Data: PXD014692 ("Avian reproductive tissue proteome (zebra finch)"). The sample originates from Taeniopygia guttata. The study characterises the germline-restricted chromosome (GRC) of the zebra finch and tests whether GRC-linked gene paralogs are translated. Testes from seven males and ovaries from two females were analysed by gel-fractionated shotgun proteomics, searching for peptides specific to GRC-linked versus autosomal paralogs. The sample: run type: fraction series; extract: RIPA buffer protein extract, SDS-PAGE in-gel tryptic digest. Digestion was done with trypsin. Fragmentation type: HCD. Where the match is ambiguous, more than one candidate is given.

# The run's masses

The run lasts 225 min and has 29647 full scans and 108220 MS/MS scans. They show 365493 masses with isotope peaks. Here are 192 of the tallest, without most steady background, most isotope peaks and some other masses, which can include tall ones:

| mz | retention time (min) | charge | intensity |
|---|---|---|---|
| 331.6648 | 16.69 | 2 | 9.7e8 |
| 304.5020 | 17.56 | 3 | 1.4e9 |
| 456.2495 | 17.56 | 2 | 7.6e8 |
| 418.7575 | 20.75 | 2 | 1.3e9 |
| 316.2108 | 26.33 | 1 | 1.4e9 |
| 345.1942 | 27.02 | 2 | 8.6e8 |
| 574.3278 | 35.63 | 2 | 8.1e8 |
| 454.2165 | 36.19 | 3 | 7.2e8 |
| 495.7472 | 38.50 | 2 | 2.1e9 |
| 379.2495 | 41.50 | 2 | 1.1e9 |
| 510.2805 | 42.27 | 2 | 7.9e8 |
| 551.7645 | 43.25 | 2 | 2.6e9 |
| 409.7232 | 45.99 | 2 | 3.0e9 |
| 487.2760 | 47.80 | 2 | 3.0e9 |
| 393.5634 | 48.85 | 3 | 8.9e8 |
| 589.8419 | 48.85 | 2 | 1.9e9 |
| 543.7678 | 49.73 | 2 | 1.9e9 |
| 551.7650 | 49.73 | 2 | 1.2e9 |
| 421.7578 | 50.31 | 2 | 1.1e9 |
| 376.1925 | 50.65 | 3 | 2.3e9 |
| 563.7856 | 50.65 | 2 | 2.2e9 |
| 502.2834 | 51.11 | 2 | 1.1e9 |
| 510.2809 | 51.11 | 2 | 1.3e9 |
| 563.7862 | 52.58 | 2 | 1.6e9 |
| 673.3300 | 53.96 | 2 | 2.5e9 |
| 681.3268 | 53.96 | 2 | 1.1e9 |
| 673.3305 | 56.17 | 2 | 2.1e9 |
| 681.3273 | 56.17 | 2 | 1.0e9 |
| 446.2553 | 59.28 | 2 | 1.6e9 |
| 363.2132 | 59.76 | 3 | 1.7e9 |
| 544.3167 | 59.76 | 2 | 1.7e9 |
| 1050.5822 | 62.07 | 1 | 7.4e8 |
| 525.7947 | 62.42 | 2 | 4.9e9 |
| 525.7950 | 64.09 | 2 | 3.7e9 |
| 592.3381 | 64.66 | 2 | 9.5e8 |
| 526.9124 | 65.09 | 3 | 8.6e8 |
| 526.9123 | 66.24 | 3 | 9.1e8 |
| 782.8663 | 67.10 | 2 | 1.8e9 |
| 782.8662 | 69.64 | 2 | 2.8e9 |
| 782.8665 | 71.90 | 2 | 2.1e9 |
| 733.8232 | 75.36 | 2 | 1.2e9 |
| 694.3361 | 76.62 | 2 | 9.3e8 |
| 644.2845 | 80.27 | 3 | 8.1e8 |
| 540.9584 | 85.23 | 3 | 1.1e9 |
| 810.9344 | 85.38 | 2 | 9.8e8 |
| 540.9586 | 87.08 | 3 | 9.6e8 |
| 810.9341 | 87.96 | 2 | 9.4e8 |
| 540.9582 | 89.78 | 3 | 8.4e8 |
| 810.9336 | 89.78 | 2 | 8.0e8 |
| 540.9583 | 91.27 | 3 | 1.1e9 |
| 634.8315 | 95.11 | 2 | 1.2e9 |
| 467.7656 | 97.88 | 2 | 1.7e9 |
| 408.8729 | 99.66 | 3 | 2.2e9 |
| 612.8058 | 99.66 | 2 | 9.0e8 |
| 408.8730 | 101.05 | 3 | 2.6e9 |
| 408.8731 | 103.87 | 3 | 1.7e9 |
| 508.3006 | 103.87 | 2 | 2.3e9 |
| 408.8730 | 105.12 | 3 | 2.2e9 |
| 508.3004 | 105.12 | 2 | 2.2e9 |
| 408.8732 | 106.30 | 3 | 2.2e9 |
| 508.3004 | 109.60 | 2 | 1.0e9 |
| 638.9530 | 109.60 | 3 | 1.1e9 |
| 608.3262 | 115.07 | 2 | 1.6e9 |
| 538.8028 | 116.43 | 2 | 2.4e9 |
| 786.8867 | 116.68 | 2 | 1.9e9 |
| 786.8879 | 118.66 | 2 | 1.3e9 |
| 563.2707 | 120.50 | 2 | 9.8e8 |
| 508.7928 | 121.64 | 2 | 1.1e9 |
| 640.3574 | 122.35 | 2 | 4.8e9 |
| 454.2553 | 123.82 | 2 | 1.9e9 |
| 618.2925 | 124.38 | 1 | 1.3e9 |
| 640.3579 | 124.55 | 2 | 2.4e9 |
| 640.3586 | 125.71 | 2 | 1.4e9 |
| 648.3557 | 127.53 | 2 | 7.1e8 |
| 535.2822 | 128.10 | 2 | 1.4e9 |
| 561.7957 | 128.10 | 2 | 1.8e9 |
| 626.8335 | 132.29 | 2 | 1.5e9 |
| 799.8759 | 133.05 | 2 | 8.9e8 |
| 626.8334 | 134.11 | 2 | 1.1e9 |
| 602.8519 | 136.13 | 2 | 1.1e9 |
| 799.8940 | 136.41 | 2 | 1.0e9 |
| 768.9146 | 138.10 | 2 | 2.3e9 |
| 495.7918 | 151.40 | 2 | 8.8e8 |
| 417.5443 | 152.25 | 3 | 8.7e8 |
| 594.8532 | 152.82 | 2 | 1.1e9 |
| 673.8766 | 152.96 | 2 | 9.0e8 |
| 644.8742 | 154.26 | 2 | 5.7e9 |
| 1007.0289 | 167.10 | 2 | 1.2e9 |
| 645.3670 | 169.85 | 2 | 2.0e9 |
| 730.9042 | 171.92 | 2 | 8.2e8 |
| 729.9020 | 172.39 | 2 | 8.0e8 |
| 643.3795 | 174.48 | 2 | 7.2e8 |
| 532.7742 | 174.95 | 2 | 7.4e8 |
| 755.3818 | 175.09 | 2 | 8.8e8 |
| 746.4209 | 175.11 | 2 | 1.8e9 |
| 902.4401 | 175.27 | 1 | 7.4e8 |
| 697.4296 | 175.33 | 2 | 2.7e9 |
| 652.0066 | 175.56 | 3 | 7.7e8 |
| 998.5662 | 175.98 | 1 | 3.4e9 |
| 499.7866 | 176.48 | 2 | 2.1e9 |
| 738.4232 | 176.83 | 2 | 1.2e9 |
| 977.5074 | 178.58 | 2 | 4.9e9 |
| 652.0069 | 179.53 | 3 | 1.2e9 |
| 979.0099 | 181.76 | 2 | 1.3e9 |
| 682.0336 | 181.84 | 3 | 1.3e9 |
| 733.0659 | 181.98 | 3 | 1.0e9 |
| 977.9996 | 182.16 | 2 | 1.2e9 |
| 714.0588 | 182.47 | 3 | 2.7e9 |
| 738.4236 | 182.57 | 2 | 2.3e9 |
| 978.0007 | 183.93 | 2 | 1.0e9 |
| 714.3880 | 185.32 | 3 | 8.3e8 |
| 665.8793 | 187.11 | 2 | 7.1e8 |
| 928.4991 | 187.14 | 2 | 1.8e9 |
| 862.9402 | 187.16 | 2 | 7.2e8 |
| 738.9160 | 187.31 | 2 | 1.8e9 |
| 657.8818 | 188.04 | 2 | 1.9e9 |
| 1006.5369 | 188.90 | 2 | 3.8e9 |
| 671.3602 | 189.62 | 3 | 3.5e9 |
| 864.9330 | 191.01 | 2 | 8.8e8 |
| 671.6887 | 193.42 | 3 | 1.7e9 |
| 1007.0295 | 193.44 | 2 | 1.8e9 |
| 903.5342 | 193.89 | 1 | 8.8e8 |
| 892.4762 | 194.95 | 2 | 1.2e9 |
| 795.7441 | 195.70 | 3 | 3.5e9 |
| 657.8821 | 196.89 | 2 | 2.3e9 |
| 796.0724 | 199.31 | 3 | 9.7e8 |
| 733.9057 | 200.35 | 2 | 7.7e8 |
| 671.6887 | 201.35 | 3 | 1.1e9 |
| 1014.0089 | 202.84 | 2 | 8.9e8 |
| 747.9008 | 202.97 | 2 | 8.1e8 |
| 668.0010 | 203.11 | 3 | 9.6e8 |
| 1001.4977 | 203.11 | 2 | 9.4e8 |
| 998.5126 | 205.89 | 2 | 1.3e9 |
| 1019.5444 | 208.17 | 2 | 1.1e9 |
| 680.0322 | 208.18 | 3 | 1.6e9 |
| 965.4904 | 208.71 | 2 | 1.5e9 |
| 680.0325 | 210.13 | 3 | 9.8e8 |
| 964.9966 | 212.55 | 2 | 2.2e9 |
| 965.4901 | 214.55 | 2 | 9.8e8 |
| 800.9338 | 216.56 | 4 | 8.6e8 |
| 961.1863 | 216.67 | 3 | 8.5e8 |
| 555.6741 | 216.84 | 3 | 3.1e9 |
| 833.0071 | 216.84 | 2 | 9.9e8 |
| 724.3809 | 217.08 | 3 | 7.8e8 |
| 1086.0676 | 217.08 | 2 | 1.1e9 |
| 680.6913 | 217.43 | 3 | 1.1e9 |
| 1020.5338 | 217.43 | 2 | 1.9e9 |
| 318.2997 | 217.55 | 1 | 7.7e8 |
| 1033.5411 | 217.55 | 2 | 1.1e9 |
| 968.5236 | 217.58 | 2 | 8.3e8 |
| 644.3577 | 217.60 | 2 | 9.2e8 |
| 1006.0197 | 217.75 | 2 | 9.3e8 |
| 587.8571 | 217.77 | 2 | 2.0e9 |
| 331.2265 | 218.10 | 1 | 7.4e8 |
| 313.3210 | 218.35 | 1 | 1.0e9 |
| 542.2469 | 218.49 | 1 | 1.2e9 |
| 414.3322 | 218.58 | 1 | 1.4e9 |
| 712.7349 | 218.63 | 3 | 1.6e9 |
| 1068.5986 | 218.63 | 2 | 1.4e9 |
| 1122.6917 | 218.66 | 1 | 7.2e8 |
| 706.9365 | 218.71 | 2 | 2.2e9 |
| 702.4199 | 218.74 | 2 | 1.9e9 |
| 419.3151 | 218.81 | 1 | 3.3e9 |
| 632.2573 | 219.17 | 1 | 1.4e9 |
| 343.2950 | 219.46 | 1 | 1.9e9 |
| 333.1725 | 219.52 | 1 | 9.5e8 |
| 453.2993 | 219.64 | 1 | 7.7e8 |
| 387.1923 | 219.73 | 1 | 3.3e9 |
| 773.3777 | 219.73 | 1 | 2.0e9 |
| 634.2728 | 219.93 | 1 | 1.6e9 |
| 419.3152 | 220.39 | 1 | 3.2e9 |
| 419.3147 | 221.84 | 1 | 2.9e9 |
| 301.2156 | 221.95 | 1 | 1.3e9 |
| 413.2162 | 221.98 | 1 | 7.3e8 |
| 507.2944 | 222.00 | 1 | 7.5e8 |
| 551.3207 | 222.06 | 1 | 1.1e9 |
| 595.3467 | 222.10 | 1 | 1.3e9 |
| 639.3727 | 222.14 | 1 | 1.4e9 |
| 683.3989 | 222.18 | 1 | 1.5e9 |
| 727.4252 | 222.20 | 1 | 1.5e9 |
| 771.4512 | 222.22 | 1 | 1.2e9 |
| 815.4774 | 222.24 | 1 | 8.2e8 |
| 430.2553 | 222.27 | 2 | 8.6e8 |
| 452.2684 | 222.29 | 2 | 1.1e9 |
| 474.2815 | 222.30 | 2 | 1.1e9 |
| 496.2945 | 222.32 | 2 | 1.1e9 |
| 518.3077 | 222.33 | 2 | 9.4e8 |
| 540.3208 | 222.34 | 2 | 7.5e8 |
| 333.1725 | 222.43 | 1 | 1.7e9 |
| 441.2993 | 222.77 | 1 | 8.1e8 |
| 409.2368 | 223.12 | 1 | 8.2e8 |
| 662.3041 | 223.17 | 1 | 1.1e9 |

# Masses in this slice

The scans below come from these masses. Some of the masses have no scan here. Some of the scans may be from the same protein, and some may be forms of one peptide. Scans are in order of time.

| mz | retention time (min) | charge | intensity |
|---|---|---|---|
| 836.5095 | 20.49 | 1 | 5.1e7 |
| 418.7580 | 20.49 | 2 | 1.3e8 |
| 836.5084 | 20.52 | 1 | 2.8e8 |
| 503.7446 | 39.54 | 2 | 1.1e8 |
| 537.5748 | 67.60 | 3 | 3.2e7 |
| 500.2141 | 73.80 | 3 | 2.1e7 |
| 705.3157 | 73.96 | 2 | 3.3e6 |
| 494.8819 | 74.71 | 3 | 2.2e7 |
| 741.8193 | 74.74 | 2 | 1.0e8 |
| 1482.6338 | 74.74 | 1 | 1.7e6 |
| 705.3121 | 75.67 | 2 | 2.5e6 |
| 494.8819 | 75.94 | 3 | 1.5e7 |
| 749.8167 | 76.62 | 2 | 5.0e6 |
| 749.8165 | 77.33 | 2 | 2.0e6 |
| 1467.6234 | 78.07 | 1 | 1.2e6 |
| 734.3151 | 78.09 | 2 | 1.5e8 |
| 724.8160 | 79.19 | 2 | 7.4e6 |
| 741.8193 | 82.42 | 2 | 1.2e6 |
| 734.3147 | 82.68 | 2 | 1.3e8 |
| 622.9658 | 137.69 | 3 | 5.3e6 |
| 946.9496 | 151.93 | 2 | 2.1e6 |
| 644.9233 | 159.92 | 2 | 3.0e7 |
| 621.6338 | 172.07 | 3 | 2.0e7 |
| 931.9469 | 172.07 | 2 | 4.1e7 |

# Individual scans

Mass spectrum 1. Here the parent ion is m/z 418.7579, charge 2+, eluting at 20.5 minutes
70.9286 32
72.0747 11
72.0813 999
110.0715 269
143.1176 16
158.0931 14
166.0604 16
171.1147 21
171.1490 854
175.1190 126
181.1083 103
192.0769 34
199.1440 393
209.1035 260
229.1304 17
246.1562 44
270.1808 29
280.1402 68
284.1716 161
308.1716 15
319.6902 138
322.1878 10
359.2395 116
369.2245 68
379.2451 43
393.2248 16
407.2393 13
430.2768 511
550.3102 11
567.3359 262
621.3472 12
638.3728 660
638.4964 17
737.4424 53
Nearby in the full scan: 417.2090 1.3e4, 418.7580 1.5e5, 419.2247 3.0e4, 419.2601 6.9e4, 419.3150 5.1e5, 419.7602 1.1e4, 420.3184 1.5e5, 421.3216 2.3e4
Peptide: VVAHALAR
Certainty: 99%
Source protein: Hemoglobin subunit beta (B5G106) (or a close relative)
Labelled peaks: 72.0813 imm(V); 171.1490 a2; 638.3728 y6; 430.2768 y4; 199.1440 b2; 110.0715 imm(H); 567.3359 y5; 209.1035 int AH; 284.1716 y5++; 319.6902 y6++; 175.1190 y1; 359.2395 y3; 181.1083 int AH-CO; 369.2245 y7++; 280.1402 int AHA; 737.4424 y7; 246.1562 y2; 379.2451 a4; 270.1808 b3; 171.1147 int VA; 229.1304 y2-NH3; 143.1176 int VA-CO; 393.2248 int AHAL; 308.1716 int VAH; 158.0931 y1-NH3; 407.2393 b4; 621.3472 y6-NH3; 550.3102 y5-NH3; 322.1878 int HAL

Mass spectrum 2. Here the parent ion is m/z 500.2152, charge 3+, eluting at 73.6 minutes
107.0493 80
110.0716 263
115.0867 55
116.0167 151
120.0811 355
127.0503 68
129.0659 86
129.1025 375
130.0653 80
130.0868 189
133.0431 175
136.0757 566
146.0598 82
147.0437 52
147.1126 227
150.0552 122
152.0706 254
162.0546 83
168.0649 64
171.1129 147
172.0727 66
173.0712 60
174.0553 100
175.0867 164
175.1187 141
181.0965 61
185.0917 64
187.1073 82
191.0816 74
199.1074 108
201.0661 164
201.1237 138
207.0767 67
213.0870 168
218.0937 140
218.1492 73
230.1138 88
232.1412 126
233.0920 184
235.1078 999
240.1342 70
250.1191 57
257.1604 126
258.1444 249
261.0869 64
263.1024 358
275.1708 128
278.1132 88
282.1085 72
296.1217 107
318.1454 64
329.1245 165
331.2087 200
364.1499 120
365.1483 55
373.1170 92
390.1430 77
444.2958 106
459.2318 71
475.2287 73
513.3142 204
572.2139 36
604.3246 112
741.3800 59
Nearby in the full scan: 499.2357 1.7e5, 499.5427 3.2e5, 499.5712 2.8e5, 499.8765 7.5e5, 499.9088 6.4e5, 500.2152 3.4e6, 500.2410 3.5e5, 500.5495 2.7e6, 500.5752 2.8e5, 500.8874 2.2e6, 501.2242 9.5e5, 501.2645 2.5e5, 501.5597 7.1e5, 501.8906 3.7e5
Peptide: DFTPDC[Carbamidomethyl]QAAW[Dioxidation]QK
Certainty: 40%
Source protein: Hemoglobin subunit beta (B5G106) (or a close relative), if the peptide is right
Labelled peaks: 235.1078 a2; 129.1025 y1-H2O; 263.1024 b2; 120.0811 imm(F); 258.1444 y2-NH3; 147.1126 y1; 130.0868 y1-NH3; 133.0431 imm(C(cam)); 275.1708 y2; 257.1604 y2-H2O; 364.1499 b3; 373.1170 int PDC[Carbamidomethyl]; 475.2287 y3-H2O; 572.2139 int PDC[Carbamidomethyl]QA

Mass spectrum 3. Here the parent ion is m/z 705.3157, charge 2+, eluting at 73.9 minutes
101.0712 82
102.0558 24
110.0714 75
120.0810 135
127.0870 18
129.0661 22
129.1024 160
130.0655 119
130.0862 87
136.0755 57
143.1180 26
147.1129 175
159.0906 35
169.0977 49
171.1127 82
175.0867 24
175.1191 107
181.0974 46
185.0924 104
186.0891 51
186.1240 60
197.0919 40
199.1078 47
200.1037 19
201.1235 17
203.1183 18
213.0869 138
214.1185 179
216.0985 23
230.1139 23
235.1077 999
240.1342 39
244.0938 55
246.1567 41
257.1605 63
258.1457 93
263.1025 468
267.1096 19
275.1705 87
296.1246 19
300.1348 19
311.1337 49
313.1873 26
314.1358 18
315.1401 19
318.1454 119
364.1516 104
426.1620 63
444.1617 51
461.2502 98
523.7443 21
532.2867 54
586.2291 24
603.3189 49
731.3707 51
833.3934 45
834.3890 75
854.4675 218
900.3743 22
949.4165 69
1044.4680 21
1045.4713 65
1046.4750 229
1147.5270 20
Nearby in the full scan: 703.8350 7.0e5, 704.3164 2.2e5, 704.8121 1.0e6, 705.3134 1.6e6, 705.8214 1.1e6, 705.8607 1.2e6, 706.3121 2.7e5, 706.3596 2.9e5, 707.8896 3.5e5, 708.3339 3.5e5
Peptide: DFTPDCQAAWQK
Certainty: 99%
Source protein: Hemoglobin subunit beta (B5G106) (or a close relative)
Labelled peaks: 235.1077 a2; 263.1025 b2; 1046.4750 y9; 147.1129 y1; 129.1024 y1-H2O; 213.0869 int PD; 120.0810 imm(F); 364.1516 b3; 185.0924 int PD-CO; 461.2502 y3; 258.1457 y2-NH3; 130.0862 y1-NH3; 275.1705 y2; 101.0712 imm(Q); 171.1127 int TP-CO; 834.3890 y7; 949.4165 y8; 257.1605 y2-H2O; 532.2867 y4; 731.3707 y6; 603.3189 y5; 199.1078 int TP; 181.0974 int TP-H2O; 159.0906 imm(W); 586.2291 int PDCQAA; 523.7443 y9++; 1147.5270 y10; 296.1246 int TPD-H2O; 200.1037 int QA; 314.1358 int TPD

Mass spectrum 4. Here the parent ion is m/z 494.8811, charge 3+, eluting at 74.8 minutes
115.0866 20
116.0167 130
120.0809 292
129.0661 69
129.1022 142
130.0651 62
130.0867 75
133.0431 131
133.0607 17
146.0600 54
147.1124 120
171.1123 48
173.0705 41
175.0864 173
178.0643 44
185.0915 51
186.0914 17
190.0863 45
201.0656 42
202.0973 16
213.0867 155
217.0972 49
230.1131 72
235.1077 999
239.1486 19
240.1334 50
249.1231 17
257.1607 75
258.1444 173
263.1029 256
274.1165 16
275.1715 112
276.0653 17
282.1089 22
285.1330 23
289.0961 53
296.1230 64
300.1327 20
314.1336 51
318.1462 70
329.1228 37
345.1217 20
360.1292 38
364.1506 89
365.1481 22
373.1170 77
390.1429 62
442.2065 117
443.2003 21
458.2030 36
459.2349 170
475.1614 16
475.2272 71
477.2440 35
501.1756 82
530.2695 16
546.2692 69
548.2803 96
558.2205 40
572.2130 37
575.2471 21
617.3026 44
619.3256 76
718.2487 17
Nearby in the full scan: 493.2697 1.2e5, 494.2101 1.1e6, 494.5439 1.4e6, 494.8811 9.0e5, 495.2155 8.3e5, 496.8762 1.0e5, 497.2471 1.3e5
Against scan 3, this peptide measures about 73.00 Da heavier. Recurring here: that scan's b2, b3, y1 and y2.
Peptide: DFTPDC[Carbamidomethyl]QAAW[Oxidation]QK
Certainty: 90%
Source protein: Hemoglobin subunit beta (B5G106) (or a close relative)
Labelled peaks: 235.1077 a2; 120.0809 imm(F); 263.1029 b2; 258.1444 y2-NH3; 459.2349 y3-H2O; 213.0867 int PD; 129.1022 y1-H2O; 133.0431 imm(C(cam)); 147.1124 y1; 275.1715 y2; 548.2803 y4; 364.1506 b3; 501.1756 int PDC[Carbamidomethyl]Q; 373.1170 int PDC[Carbamidomethyl]; 619.3256 y5; 257.1607 y2-H2O; 130.0867 y1-NH3; 296.1230 int TPD-H2O; 289.0961 int C[Carbamidomethyl]Q; 185.0915 int PD-CO; 314.1336 int TPD; 558.2205 b5-H2O; 572.2130 int PDC[Carbamidomethyl]QA; 477.2440 y3; 443.2003 b4-H2O; 718.2487 b6-H2O; 276.0653 int DC[Carbamidomethyl]; 249.1231 int FT; 274.1165 int AW[Oxidation]; 475.1614 int DC[Carbamidomethyl]QA; 530.2695 y4-H2O

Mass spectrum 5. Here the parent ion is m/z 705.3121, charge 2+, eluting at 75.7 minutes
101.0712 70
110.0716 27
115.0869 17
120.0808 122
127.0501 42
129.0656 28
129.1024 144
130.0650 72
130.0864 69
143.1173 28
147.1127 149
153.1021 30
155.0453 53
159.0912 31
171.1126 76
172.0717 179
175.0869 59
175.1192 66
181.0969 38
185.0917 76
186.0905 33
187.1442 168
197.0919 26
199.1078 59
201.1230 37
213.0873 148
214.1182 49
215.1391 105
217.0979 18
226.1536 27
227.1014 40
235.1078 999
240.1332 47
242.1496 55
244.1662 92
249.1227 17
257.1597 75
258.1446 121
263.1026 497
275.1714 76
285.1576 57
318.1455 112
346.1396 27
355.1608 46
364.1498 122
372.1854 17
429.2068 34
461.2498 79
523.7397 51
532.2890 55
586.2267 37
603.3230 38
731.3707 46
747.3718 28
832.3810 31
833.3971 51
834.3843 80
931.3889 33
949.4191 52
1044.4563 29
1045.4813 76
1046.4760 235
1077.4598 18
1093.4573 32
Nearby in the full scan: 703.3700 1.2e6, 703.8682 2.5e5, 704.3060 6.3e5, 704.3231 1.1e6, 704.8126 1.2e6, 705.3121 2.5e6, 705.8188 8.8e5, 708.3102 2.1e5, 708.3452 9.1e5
Same precursor as scan 3, but 2 min later. Recurring here: that scan's y2, y3, y4, y5, y7, y8, y9 and y9++.
Peptide: DFTPDCQAAWQK
Certainty: 99%
Source protein: Hemoglobin subunit beta (B5G106) (or a close relative)
Labelled peaks: 235.1078 a2; 263.1026 b2; 1046.4760 y9; 147.1127 y1; 213.0873 int PD; 129.1024 y1-H2O; 364.1498 b3; 120.0808 imm(F); 258.1446 y2-NH3; 834.3843 y7; 461.2498 y3; 275.1714 y2; 185.0917 int PD-CO; 171.1126 int TP-CO; 257.1597 y2-H2O; 101.0712 imm(Q); 130.0864 y1-NH3; 199.1078 int TP; 532.2890 y4; 949.4191 y8; 523.7397 y9++; 603.3230 y5; 181.0969 int TP-H2O; 586.2267 int PDCQAA; 159.0912 imm(W); 346.1396 b3-H2O; 249.1227 int FT

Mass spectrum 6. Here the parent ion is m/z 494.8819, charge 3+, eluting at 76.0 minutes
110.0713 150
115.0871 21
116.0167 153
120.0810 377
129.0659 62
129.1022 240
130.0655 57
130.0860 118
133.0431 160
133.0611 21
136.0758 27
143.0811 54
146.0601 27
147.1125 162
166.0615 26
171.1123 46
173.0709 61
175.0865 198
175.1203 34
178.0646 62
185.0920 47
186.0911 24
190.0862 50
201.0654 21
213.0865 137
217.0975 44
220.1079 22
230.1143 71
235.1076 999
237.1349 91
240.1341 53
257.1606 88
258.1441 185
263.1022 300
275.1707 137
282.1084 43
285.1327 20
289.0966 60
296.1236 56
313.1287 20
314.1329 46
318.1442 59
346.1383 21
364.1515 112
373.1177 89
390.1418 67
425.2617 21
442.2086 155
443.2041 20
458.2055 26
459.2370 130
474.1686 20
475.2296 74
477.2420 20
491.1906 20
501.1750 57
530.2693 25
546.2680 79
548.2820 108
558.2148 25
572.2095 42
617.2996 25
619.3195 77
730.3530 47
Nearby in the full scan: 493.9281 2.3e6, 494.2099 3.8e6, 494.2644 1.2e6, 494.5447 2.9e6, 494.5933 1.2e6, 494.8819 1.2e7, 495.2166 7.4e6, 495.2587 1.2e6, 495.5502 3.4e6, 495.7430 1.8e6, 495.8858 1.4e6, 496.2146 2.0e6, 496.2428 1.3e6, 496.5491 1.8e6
Same precursor as scan 4. Shared peaks include scan 4's b2, b3, y1, y2, y3, y4 and y5.
Peptide: DFTPDC[Carbamidomethyl]QAAW[Oxidation]QK
Certainty: 90%
Source protein: Hemoglobin subunit beta (B5G106) (or a close relative)
Labelled peaks: 235.1076 a2; 120.0810 imm(F); 263.1022 b2; 129.1022 y1-H2O; 258.1441 y2-NH3; 147.1125 y1; 133.0431 imm(C(cam)); 213.0865 int PD; 275.1707 y2; 459.2370 y3-H2O; 130.0860 y1-NH3; 364.1515 b3; 548.2820 y4; 373.1177 int PDC[Carbamidomethyl]; 257.1606 y2-H2O; 619.3195 y5; 289.0966 int C[Carbamidomethyl]Q; 501.1750 int PDC[Carbamidomethyl]Q; 296.1236 int TPD-H2O; 143.0811 int AA; 185.0920 int PD-CO; 730.3530 y6-NH3; 314.1329 int TPD; 572.2095 int PDC[Carbamidomethyl]QA; 558.2148 b5-H2O; 530.2693 y4-H2O; 115.0871 int AA-CO; 346.1383 b3-H2O; 477.2420 y3

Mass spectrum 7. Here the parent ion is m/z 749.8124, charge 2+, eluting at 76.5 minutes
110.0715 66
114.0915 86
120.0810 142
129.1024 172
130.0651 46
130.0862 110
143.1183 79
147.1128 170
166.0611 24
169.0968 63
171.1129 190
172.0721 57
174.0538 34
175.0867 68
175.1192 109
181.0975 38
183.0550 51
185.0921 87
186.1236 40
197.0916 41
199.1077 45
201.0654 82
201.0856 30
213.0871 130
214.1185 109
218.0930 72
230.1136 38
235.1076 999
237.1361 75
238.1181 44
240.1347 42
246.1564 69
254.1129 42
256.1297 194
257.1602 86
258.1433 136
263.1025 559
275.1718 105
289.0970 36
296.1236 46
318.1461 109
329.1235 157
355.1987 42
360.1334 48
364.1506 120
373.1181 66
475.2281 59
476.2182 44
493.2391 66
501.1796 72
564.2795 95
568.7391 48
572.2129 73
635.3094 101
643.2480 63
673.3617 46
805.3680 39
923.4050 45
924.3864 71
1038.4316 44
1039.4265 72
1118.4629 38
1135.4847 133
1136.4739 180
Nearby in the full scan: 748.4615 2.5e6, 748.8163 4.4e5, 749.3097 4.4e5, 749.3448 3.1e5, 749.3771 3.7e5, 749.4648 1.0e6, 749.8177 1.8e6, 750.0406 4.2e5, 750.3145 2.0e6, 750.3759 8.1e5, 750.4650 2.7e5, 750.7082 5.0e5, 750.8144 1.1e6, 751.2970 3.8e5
Relative to scan 3, the neutral mass is about 88.99 Da heavier. The peaks in common include that scan's b2, b3, y1 and y2. Shifted by that mass: that scan's y8 to 1038.4316, y9 to 1135.4847.
Peptide: DFTPDC[Carbamidomethyl]QAAW[Dioxidation]QK
Certainty: 90%
Source protein: Hemoglobin subunit beta (B5G106) (or a close relative)
Labelled peaks: 235.1076 a2; 263.1025 b2; 171.1129 int TP-CO; 129.1024 y1-H2O; 147.1128 y1; 120.0810 imm(F); 258.1433 y2-NH3; 1135.4847 y9; 213.0871 int PD; 364.1506 b3; 130.0862 y1-NH3; 275.1718 y2; 635.3094 y5; 564.2795 y4; 185.0921 int PD-CO; 257.1602 y2-H2O; 572.2129 int PDC[Carbamidomethyl]QA; 501.1796 int PDC[Carbamidomethyl]Q; 373.1181 int PDC[Carbamidomethyl]; 493.2391 y3; 643.2480 int PDC[Carbamidomethyl]QAA; 475.2281 y3-H2O; 360.1334 int C[Carbamidomethyl]QA; 923.4050 y7; 199.1077 int TP; 1038.4316 y8; 476.2182 y3-NH3; 181.0975 int TP-H2O; 1118.4629 y9-NH3; 289.0970 int C[Carbamidomethyl]Q

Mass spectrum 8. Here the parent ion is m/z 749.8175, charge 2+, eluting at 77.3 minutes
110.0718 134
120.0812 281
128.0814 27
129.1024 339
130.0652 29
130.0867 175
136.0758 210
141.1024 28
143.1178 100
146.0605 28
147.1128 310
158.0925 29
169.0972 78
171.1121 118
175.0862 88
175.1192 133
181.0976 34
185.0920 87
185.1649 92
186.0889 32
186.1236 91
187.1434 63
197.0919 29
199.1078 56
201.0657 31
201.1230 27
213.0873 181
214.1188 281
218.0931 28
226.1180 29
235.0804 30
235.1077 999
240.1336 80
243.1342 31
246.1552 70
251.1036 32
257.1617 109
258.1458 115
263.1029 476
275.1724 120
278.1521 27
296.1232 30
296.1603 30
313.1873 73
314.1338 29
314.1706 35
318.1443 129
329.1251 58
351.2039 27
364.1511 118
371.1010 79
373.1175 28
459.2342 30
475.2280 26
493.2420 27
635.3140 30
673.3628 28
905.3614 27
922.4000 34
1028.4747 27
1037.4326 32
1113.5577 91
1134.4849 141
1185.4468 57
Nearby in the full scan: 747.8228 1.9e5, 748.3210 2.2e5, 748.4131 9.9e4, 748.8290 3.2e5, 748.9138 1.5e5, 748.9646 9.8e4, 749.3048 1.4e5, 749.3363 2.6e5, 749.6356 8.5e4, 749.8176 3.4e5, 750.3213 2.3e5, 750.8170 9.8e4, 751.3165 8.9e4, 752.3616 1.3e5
Same precursor as scan 7. Shared peaks include that scan's b2, b3, y1, y2, y3 and y5.
Peptide: DFTPDC[Carbamidomethyl]QAAW[Dioxidation]QK
Certainty: 90%
Source protein: Hemoglobin subunit beta (B5G106) (or a close relative)
Labelled peaks: 235.1077 a2; 263.1029 b2; 129.1024 y1-H2O; 147.1128 y1; 120.0812 imm(F); 213.0873 int PD; 130.0867 y1-NH3; 275.1724 y2; 171.1121 int TP-CO; 364.1511 b3; 258.1458 y2-NH3; 257.1617 y2-H2O; 185.0920 int PD-CO; 199.1078 int TP; 181.0976 int TP-H2O; 296.1232 int TPD-H2O; 635.3140 y5; 314.1338 int TPD; 373.1175 int PDC[Carbamidomethyl]; 493.2420 y3; 475.2280 y3-H2O

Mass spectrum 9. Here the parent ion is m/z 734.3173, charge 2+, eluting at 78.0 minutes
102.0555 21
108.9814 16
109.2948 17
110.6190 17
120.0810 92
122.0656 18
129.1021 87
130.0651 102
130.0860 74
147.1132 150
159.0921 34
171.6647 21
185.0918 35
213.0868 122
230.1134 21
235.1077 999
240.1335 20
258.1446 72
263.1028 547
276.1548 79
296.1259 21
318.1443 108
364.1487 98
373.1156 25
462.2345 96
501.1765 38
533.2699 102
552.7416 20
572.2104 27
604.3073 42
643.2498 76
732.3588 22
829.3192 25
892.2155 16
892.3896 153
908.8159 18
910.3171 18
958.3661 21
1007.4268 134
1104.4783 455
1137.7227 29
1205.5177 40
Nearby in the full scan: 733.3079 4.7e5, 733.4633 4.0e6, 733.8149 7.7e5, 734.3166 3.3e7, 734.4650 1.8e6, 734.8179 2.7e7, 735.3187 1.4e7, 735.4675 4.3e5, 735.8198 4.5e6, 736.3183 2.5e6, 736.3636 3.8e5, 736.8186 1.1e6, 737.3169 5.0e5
Compared with scan 3, this peptide measures about 58.00 Da heavier. Shared peaks include scan 3's b2, b3 and y1. Moved by the same mass, divided by the ion's charge: scan 3's y7 to 892.3896, y8 to 1007.4268, y9 to 1104.4783, y9++ to 552.7416, y10 to 1205.5177.
Peptide: DFTPDC[Carbamidomethyl]QAAWQ[Deamidated]K
Certainty: 99%
Source protein: Hemoglobin subunit beta (B5G106) (or a close relative)
Labelled peaks: 235.1077 a2; 263.1028 b2; 1104.4783 y9; 892.3896 y7; 147.1132 y1; 1007.4268 y8; 213.0868 int PD; 533.2699 y4; 364.1487 b3; 462.2345 y3; 120.0810 imm(F); 129.1021 y1-H2O; 276.1548 y2; 643.2498 int PDC[Carbamidomethyl]QAA; 130.0860 y1-NH3; 258.1446 y2-H2O; 604.3073 y5; 1205.5177 y10; 501.1765 int PDC[Carbamidomethyl]Q; 185.0918 int PD-CO; 159.0921 imm(W); 572.2104 int PDC[Carbamidomethyl]QA; 373.1156 int PDC[Carbamidomethyl]; 732.3588 y6; 552.7416 y9++

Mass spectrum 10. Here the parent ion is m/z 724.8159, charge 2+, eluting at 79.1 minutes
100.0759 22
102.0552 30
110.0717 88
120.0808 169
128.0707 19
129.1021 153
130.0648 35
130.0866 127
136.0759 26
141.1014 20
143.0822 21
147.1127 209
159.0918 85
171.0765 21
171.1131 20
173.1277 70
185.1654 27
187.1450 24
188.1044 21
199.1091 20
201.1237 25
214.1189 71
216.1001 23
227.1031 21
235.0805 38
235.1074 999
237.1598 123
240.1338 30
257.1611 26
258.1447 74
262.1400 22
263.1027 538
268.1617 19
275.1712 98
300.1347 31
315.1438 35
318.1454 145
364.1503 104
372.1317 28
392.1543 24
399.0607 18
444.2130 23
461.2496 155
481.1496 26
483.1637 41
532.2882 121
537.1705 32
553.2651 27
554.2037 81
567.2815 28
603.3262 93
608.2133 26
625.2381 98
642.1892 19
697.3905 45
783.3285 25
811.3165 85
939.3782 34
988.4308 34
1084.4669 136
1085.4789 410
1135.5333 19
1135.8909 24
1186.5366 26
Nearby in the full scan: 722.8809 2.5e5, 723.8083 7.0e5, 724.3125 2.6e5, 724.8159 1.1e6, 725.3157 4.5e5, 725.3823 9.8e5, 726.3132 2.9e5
Against scan 3, the neutral mass is about 39.00 Da heavier. Recurring here: scan 3's b2, b3, y1, y2, y3, y4 and y5. Shifted by that mass: that scan's y8 to 988.4308, y9 to 1085.4789, y10 to 1186.5366.
Peptide: DFTPD[Dehydrated]C[Carbamidomethyl]QAAWQK
Certainty: 85%
Source protein: Hemoglobin subunit beta (B5G106) (or a close relative)
Labelled peaks: 235.1074 a2; 263.1027 b2; 1085.4789 y9; 147.1127 y1; 120.0808 imm(F); 461.2496 y3; 129.1021 y1-H2O; 130.0866 y1-NH3; 532.2882 y4; 364.1503 b3; 625.2381 int PD[Dehydrated]C[Carbamidomethyl]QAA; 275.1712 y2; 603.3262 y5; 159.0918 imm(W); 554.2037 int PD[Dehydrated]C[Carbamidomethyl]QA; 258.1447 y2-NH3; 483.1637 int PD[Dehydrated]C[Carbamidomethyl]Q; 315.1438 int WQ; 988.4308 y8; 257.1611 y2-H2O; 1186.5366 y10; 143.0822 int AA; 199.1091 int TP; 171.1131 int TP-CO

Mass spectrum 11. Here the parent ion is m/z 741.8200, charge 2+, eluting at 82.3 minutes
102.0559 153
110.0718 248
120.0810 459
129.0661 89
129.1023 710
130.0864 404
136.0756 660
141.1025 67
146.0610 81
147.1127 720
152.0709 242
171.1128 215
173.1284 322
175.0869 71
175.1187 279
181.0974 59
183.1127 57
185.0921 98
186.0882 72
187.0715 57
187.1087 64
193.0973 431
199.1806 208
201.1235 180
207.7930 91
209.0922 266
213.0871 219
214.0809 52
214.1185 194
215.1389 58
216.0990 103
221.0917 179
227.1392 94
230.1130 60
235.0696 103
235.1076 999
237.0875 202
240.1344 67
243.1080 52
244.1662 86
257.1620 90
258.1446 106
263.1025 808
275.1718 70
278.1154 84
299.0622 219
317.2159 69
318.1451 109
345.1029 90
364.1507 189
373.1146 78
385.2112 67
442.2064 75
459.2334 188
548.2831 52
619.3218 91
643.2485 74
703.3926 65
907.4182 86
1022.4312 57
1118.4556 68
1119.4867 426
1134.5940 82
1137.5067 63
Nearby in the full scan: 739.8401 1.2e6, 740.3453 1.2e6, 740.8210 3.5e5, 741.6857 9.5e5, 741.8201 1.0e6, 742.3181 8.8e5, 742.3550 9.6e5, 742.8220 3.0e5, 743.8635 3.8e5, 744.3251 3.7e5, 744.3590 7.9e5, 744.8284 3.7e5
The same neutral mass as scan 6, at another charge, but 6 min later. Shared peaks include that scan's b2, b3, y1, y2, y4 and y5.
Peptide: DFTPDC[Carbamidomethyl]QAAW[Oxidation]QK
Certainty: 75%
Source protein: Hemoglobin subunit beta (B5G106) (or a close relative), if the peptide is right
Labelled peaks: 235.1076 a2; 263.1025 b2; 147.1127 y1; 129.1023 y1-H2O; 120.0810 imm(F); 1119.4867 y9; 130.0864 y1-NH3; 364.1507 b3; 459.2334 y3-H2O; 258.1446 y2-NH3; 619.3218 y5; 257.1620 y2-H2O; 907.4182 y7; 643.2485 int PDC[Carbamidomethyl]QAA; 275.1718 y2; 1022.4312 y8; 548.2831 y4

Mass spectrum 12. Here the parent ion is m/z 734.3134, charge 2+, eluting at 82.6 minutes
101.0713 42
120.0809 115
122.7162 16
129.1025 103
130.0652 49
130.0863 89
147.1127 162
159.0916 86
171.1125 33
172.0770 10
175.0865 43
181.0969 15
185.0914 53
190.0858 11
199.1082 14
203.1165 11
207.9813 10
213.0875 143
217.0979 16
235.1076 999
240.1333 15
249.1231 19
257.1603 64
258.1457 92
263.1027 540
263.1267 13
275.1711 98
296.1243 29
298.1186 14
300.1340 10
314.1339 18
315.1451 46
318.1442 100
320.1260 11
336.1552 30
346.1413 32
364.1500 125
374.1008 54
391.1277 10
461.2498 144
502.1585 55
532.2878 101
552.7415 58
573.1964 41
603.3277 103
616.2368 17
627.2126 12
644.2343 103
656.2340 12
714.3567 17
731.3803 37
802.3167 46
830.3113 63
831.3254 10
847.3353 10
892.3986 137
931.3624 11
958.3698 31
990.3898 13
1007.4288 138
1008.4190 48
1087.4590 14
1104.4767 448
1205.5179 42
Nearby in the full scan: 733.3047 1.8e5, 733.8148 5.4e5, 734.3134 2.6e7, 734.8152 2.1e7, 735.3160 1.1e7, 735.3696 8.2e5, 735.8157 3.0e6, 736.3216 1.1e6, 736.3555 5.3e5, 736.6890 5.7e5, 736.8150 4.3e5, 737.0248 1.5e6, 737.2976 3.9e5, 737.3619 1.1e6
Same precursor as scan 9, but 5 min later. A modification may sit on another residue here, which would move the fragments between the two sites. Shared peaks include that scan's b2, b3, y1, y7, y8, y9, y9++ and y10.
Peptide: DFTPDC[Carbamidomethyl]Q[Deamidated]AAWQK
Certainty: 99%
Source protein: Hemoglobin subunit beta (B5G106) (or a close relative)
Labelled peaks: 235.1076 a2; 263.1027 b2; 1104.4767 y9; 147.1127 y1; 461.2498 y3; 213.0875 int PD; 1007.4288 y8; 892.3986 y7; 364.1500 b3; 120.0809 imm(F); 644.2343 int PDC[Carbamidomethyl]Q[Deamidated]AA; 603.3277 y5; 129.1025 y1-H2O; 532.2878 y4; 275.1711 y2; 258.1457 y2-NH3; 130.0863 y1-NH3; 159.0916 imm(W); 257.1603 y2-H2O; 552.7415 y9++; 502.1585 int PDC[Carbamidomethyl]Q[Deamidated]; 185.0914 int PD-CO; 315.1451 int WQ; 101.0713 imm(Q); 1205.5179 y10; 573.1964 int PDC[Carbamidomethyl]Q[Deamidated]A; 171.1125 int TP-CO; 346.1413 b3-H2O; 336.1552 a3; 296.1243 int TPD-H2O; 249.1231 int FT; 314.1339 int TPD; 181.0969 int TP-H2O; 199.1082 int TP; 1087.4590 y9-NH3; 990.3898 y8-NH3

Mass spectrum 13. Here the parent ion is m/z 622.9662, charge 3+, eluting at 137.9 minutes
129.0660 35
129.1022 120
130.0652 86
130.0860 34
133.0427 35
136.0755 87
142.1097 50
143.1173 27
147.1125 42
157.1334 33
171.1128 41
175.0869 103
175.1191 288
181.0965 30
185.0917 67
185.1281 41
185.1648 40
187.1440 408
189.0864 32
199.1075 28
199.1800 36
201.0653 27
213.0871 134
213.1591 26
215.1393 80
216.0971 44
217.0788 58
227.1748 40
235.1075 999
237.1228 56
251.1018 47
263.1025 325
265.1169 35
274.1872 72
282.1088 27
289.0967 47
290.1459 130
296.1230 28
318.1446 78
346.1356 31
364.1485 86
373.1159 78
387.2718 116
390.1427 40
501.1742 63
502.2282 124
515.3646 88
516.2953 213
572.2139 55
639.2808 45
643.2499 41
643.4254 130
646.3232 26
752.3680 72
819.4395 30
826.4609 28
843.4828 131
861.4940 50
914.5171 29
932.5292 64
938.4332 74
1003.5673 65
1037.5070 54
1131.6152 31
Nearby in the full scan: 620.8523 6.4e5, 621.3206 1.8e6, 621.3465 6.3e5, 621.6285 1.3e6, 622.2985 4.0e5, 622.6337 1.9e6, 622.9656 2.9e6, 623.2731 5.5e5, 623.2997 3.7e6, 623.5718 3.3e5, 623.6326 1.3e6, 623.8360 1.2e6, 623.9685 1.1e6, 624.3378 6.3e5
Relative to scan 8, this peptide measures about 368.26 Da heavier. The peaks in common include that scan's b2 and b3. Moved by the same mass: scan 8's y1 to 515.3646 (y4 here), y2 to 643.4254 (y5 here), y3 to 861.4940 (y6 here), y5 to 1003.5673 (y8 here).
Peptide: DFTPDC[Carbamidomethyl]QAAW[Dioxidation]QKLVR
Certainty: 90%
Source protein: Hemoglobin subunit beta (B5G106) (or a close relative)
Labelled peaks: 235.1075 a2; 263.1025 b2; 175.1191 y1; 213.0871 int PD; 643.4254 y5; 387.2718 y3; 515.3646 y4; 364.1485 b3; 373.1159 int PDC[Carbamidomethyl]; 274.1872 y2; 752.3680 y12++; 185.0917 int PD-CO; 1003.5673 y8; 932.5292 y7; 501.1742 int PDC[Carbamidomethyl]Q; 572.2139 int PDC[Carbamidomethyl]QA; 861.4940 y6; 289.0967 int C[Carbamidomethyl]Q; 171.1128 int TP-CO; 643.2499 int PDC[Carbamidomethyl]QAA; 185.1648 int LV-CO; 133.0427 imm(C(cam)); 1131.6152 y9; 346.1356 b3-H2O; 181.0965 int TP-H2O; 199.1075 int TP; 213.1591 int LV

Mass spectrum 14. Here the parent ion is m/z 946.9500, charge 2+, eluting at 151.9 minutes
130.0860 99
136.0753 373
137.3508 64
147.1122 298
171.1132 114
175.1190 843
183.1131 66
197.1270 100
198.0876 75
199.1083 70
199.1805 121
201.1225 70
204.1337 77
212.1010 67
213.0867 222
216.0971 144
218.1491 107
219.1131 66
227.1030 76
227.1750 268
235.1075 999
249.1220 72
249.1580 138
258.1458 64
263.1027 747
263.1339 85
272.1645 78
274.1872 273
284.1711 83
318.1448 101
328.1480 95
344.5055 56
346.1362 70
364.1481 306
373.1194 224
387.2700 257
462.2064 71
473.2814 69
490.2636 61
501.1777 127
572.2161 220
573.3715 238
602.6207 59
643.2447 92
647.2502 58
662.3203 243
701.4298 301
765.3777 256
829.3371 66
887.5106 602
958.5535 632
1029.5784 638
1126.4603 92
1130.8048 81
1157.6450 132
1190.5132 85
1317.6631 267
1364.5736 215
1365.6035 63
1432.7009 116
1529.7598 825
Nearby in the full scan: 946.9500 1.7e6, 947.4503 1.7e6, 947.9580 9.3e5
Against scan 13, the neutral mass is about 26.01 Da heavier. Recurring here: that scan's b2, b3, y1, y2 and y3. Shifted by that mass, divided by the ion's charge: that scan's y6 to 887.5106, y7 to 958.5535, y8 to 1029.5784, y9 to 1157.6450, y12++ to 765.3777.
Peptide: DFTPDC[Carbamidomethyl]QAAWQK[Carboxymethyl]LVR
Certainty: 75%
Source protein: Hemoglobin subunit beta (B5G106) (or a close relative), if the peptide is right
Labelled peaks: 235.1075 a2; 175.1190 y1; 1529.7598 y12; 263.1027 b2; 1029.5784 y8; 958.5535 y7; 887.5106 y6; 364.1481 b3; 701.4298 y5; 274.1872 y2; 1317.6631 y10; 387.2700 y3; 765.3777 y12++; 573.3715 y4; 373.1194 int PDC[Carbamidomethyl]; 213.0867 int PD; 572.2161 int PDC[Carbamidomethyl]QA; 1157.6450 y9; 501.1777 int PDC[Carbamidomethyl]Q; 1432.7009 y11; 171.1132 int TP-CO; 249.1220 int FT; 199.1083 int TP; 346.1362 b3-H2O

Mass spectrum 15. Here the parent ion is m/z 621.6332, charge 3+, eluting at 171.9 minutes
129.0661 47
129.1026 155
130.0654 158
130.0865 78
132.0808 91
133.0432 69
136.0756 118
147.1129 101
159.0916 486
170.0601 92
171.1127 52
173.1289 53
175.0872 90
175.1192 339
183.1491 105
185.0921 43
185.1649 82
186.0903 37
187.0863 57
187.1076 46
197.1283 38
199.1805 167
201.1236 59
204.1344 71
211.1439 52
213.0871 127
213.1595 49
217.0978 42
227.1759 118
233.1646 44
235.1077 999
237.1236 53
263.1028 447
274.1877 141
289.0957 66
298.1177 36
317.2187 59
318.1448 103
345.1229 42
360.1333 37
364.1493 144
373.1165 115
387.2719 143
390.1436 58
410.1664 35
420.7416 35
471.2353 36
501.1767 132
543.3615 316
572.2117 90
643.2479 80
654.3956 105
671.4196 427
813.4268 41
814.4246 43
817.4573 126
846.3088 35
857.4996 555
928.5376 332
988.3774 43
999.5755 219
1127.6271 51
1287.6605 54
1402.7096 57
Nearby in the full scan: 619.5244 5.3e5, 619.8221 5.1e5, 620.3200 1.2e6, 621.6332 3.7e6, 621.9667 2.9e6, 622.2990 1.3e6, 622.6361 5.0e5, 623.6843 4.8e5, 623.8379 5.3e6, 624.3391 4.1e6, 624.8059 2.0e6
Relative to scan 13, this peptide measures about 4.00 Da lighter. The peaks in common include that scan's b2, b3, y1, y2 and y3. Shifted by that mass: that scan's y6 to 857.4996, y7 to 928.5376, y8 to 999.5755, y9 to 1127.6271.
Peptide: DFTPDC[Carbamidomethyl]QAAWQK[Formyl]LVR
Certainty: 90%
Source protein: Hemoglobin subunit beta (B5G106) (or a close relative)
Labelled peaks: 235.1077 a2; 857.4996 y6; 159.0916 imm(W); 263.1028 b2; 671.4196 y5; 175.1192 y1; 928.5376 y7; 543.3615 y4; 999.5755 y8; 364.1493 b3; 387.2719 y3; 274.1877 y2; 501.1767 int PDC[Carbamidomethyl]Q; 213.0871 int PD; 373.1165 int PDC[Carbamidomethyl]; 654.3956 y5-NH3; 572.2117 int PDC[Carbamidomethyl]QA; 185.1649 int LV-CO; 643.2479 int PDC[Carbamidomethyl]QAA; 133.0432 imm(C(cam)); 289.0957 int C[Carbamidomethyl]Q; 1287.6605 y10; 1127.6271 y9; 213.1595 int LV; 185.0921 int PD-CO; 988.3774 b9-H2O; 360.1333 int C[Carbamidomethyl]QA; 471.2353 int WQK[Formyl]; 420.7416 y6-NH3++; 846.3088 b7-H2O

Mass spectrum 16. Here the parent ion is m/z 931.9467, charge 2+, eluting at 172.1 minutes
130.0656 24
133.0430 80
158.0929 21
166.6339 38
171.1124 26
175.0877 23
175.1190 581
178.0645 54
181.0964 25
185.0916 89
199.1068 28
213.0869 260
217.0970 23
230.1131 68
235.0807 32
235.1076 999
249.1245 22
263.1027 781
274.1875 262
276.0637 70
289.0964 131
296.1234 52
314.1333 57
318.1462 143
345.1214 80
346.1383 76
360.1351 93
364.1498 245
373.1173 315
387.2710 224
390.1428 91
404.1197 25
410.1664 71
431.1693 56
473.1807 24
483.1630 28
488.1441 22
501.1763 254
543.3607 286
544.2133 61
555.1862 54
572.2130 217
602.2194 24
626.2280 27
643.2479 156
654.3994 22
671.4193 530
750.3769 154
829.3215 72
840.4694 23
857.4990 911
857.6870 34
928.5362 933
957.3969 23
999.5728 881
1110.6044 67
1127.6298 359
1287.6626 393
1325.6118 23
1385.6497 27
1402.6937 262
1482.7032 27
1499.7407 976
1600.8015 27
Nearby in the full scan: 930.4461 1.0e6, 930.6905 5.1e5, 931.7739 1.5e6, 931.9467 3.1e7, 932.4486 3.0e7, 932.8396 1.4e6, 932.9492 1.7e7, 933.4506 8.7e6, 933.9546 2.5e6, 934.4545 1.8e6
The same neutral mass as scan 15, in a different charge state and at about the same time. The peaks in common include that scan's y3, y4, y5, y6, y7, y8, y9 and y10.
Peptide: DFTPDC[Carbamidomethyl]QAAWQK[Formyl]LVR
Certainty: 90%
Source protein: Hemoglobin subunit beta (B5G106) (or a close relative)
Labelled peaks: 235.1076 a2; 1499.7407 y12; 928.5362 y7; 857.4990 y6; 999.5728 y8; 263.1027 b2; 175.1190 y1; 671.4193 y5; 1287.6626 y10; 1127.6298 y9; 373.1173 int PDC[Carbamidomethyl]; 543.3607 y4; 1402.6937 y11; 274.1875 y2; 213.0869 int PD; 501.1763 int PDC[Carbamidomethyl]Q; 364.1498 b3; 387.2710 y3; 572.2130 int PDC[Carbamidomethyl]QA; 643.2479 int PDC[Carbamidomethyl]QAA; 750.3769 y12++; 289.0964 int C[Carbamidomethyl]Q; 360.1351 int C[Carbamidomethyl]QA; 185.0916 int PD-CO; 133.0430 imm(C(cam)); 346.1383 b3-H2O; 276.0637 int DC[Carbamidomethyl]; 1110.6044 y9-NH3; 314.1333 int TPD; 431.1693 int C[Carbamidomethyl]QAA; 296.1234 int TPD-H2O; 199.1068 int TP; 1482.7032 y12-NH3; 1600.8015 y13; 171.1124 int TP-CO; 181.0964 int TP-H2O; 840.4694 y6-NH3; 249.1245 int FT; 654.3994 y5-NH3; 158.0929 y1-NH3

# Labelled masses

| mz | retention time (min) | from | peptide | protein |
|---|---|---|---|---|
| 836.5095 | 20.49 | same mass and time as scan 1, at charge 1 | VVAHALAR | Hemoglobin subunit beta (B5G106) (or a close relative) |
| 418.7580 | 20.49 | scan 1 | VVAHALAR | Hemoglobin subunit beta (B5G106) (or a close relative) |
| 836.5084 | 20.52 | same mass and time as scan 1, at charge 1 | VVAHALAR | Hemoglobin subunit beta (B5G106) (or a close relative) |
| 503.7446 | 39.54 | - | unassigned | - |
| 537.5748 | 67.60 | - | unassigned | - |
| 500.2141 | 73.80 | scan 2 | DFTPDC[Carbamidomethyl]QAAW[Dioxidation]QK (only a guess) | Hemoglobin subunit beta (B5G106) (or a close relative), if the peptide is right |
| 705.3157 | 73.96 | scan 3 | DFTPDCQAAWQK | Hemoglobin subunit beta (B5G106) (or a close relative) |
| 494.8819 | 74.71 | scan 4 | DFTPDC[Carbamidomethyl]QAAW[Oxidation]QK | Hemoglobin subunit beta (B5G106) (or a close relative) |
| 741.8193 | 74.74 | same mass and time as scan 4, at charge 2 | DFTPDC[Carbamidomethyl]QAAW[Oxidation]QK | Hemoglobin subunit beta (B5G106) (or a close relative) |
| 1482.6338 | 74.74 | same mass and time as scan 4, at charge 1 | DFTPDC[Carbamidomethyl]QAAW[Oxidation]QK | Hemoglobin subunit beta (B5G106) (or a close relative) |
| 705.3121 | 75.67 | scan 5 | DFTPDCQAAWQK | Hemoglobin subunit beta (B5G106) (or a close relative) |
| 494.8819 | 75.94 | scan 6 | DFTPDC[Carbamidomethyl]QAAW[Oxidation]QK | Hemoglobin subunit beta (B5G106) (or a close relative) |
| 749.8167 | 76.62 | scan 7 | DFTPDC[Carbamidomethyl]QAAW[Dioxidation]QK | Hemoglobin subunit beta (B5G106) (or a close relative) |
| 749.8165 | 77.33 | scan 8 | DFTPDC[Carbamidomethyl]QAAW[Dioxidation]QK | Hemoglobin subunit beta (B5G106) (or a close relative) |
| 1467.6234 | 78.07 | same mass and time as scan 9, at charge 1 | DFTPDC[Carbamidomethyl]QAAWQ[Deamidated]K | Hemoglobin subunit beta (B5G106) (or a close relative) |
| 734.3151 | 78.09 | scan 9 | DFTPDC[Carbamidomethyl]QAAWQ[Deamidated]K | Hemoglobin subunit beta (B5G106) (or a close relative) |
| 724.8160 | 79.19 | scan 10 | DFTPD[Dehydrated]C[Carbamidomethyl]QAAWQK | Hemoglobin subunit beta (B5G106) (or a close relative) |
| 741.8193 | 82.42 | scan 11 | DFTPDC[Carbamidomethyl]QAAW[Oxidation]QK (uncertain) | Hemoglobin subunit beta (B5G106) (or a close relative), if the peptide is right |
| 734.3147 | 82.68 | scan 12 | DFTPDC[Carbamidomethyl]Q[Deamidated]AAWQK | Hemoglobin subunit beta (B5G106) (or a close relative) |
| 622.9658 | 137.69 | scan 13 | DFTPDC[Carbamidomethyl]QAAW[Dioxidation]QKLVR | Hemoglobin subunit beta (B5G106) (or a close relative) |
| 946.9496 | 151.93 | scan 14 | DFTPDC[Carbamidomethyl]QAAWQK[Carboxymethyl]LVR (uncertain) | Hemoglobin subunit beta (B5G106) (or a close relative), if the peptide is right |
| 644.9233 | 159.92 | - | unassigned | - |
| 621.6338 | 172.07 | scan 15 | DFTPDC[Carbamidomethyl]QAAWQK[Formyl]LVR | Hemoglobin subunit beta (B5G106) (or a close relative) |
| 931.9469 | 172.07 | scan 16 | DFTPDC[Carbamidomethyl]QAAWQK[Formyl]LVR | Hemoglobin subunit beta (B5G106) (or a close relative) |

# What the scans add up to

- Scans 1, 3, 4, 5, 6, 7, 8, 9, 10, 12, 13, 15 and 16: 3 peptides of Hemoglobin subunit beta (B5G106). These scans cover residues 122-144 of its 147 residues. Scans 2, 11 and 14 may belong here too.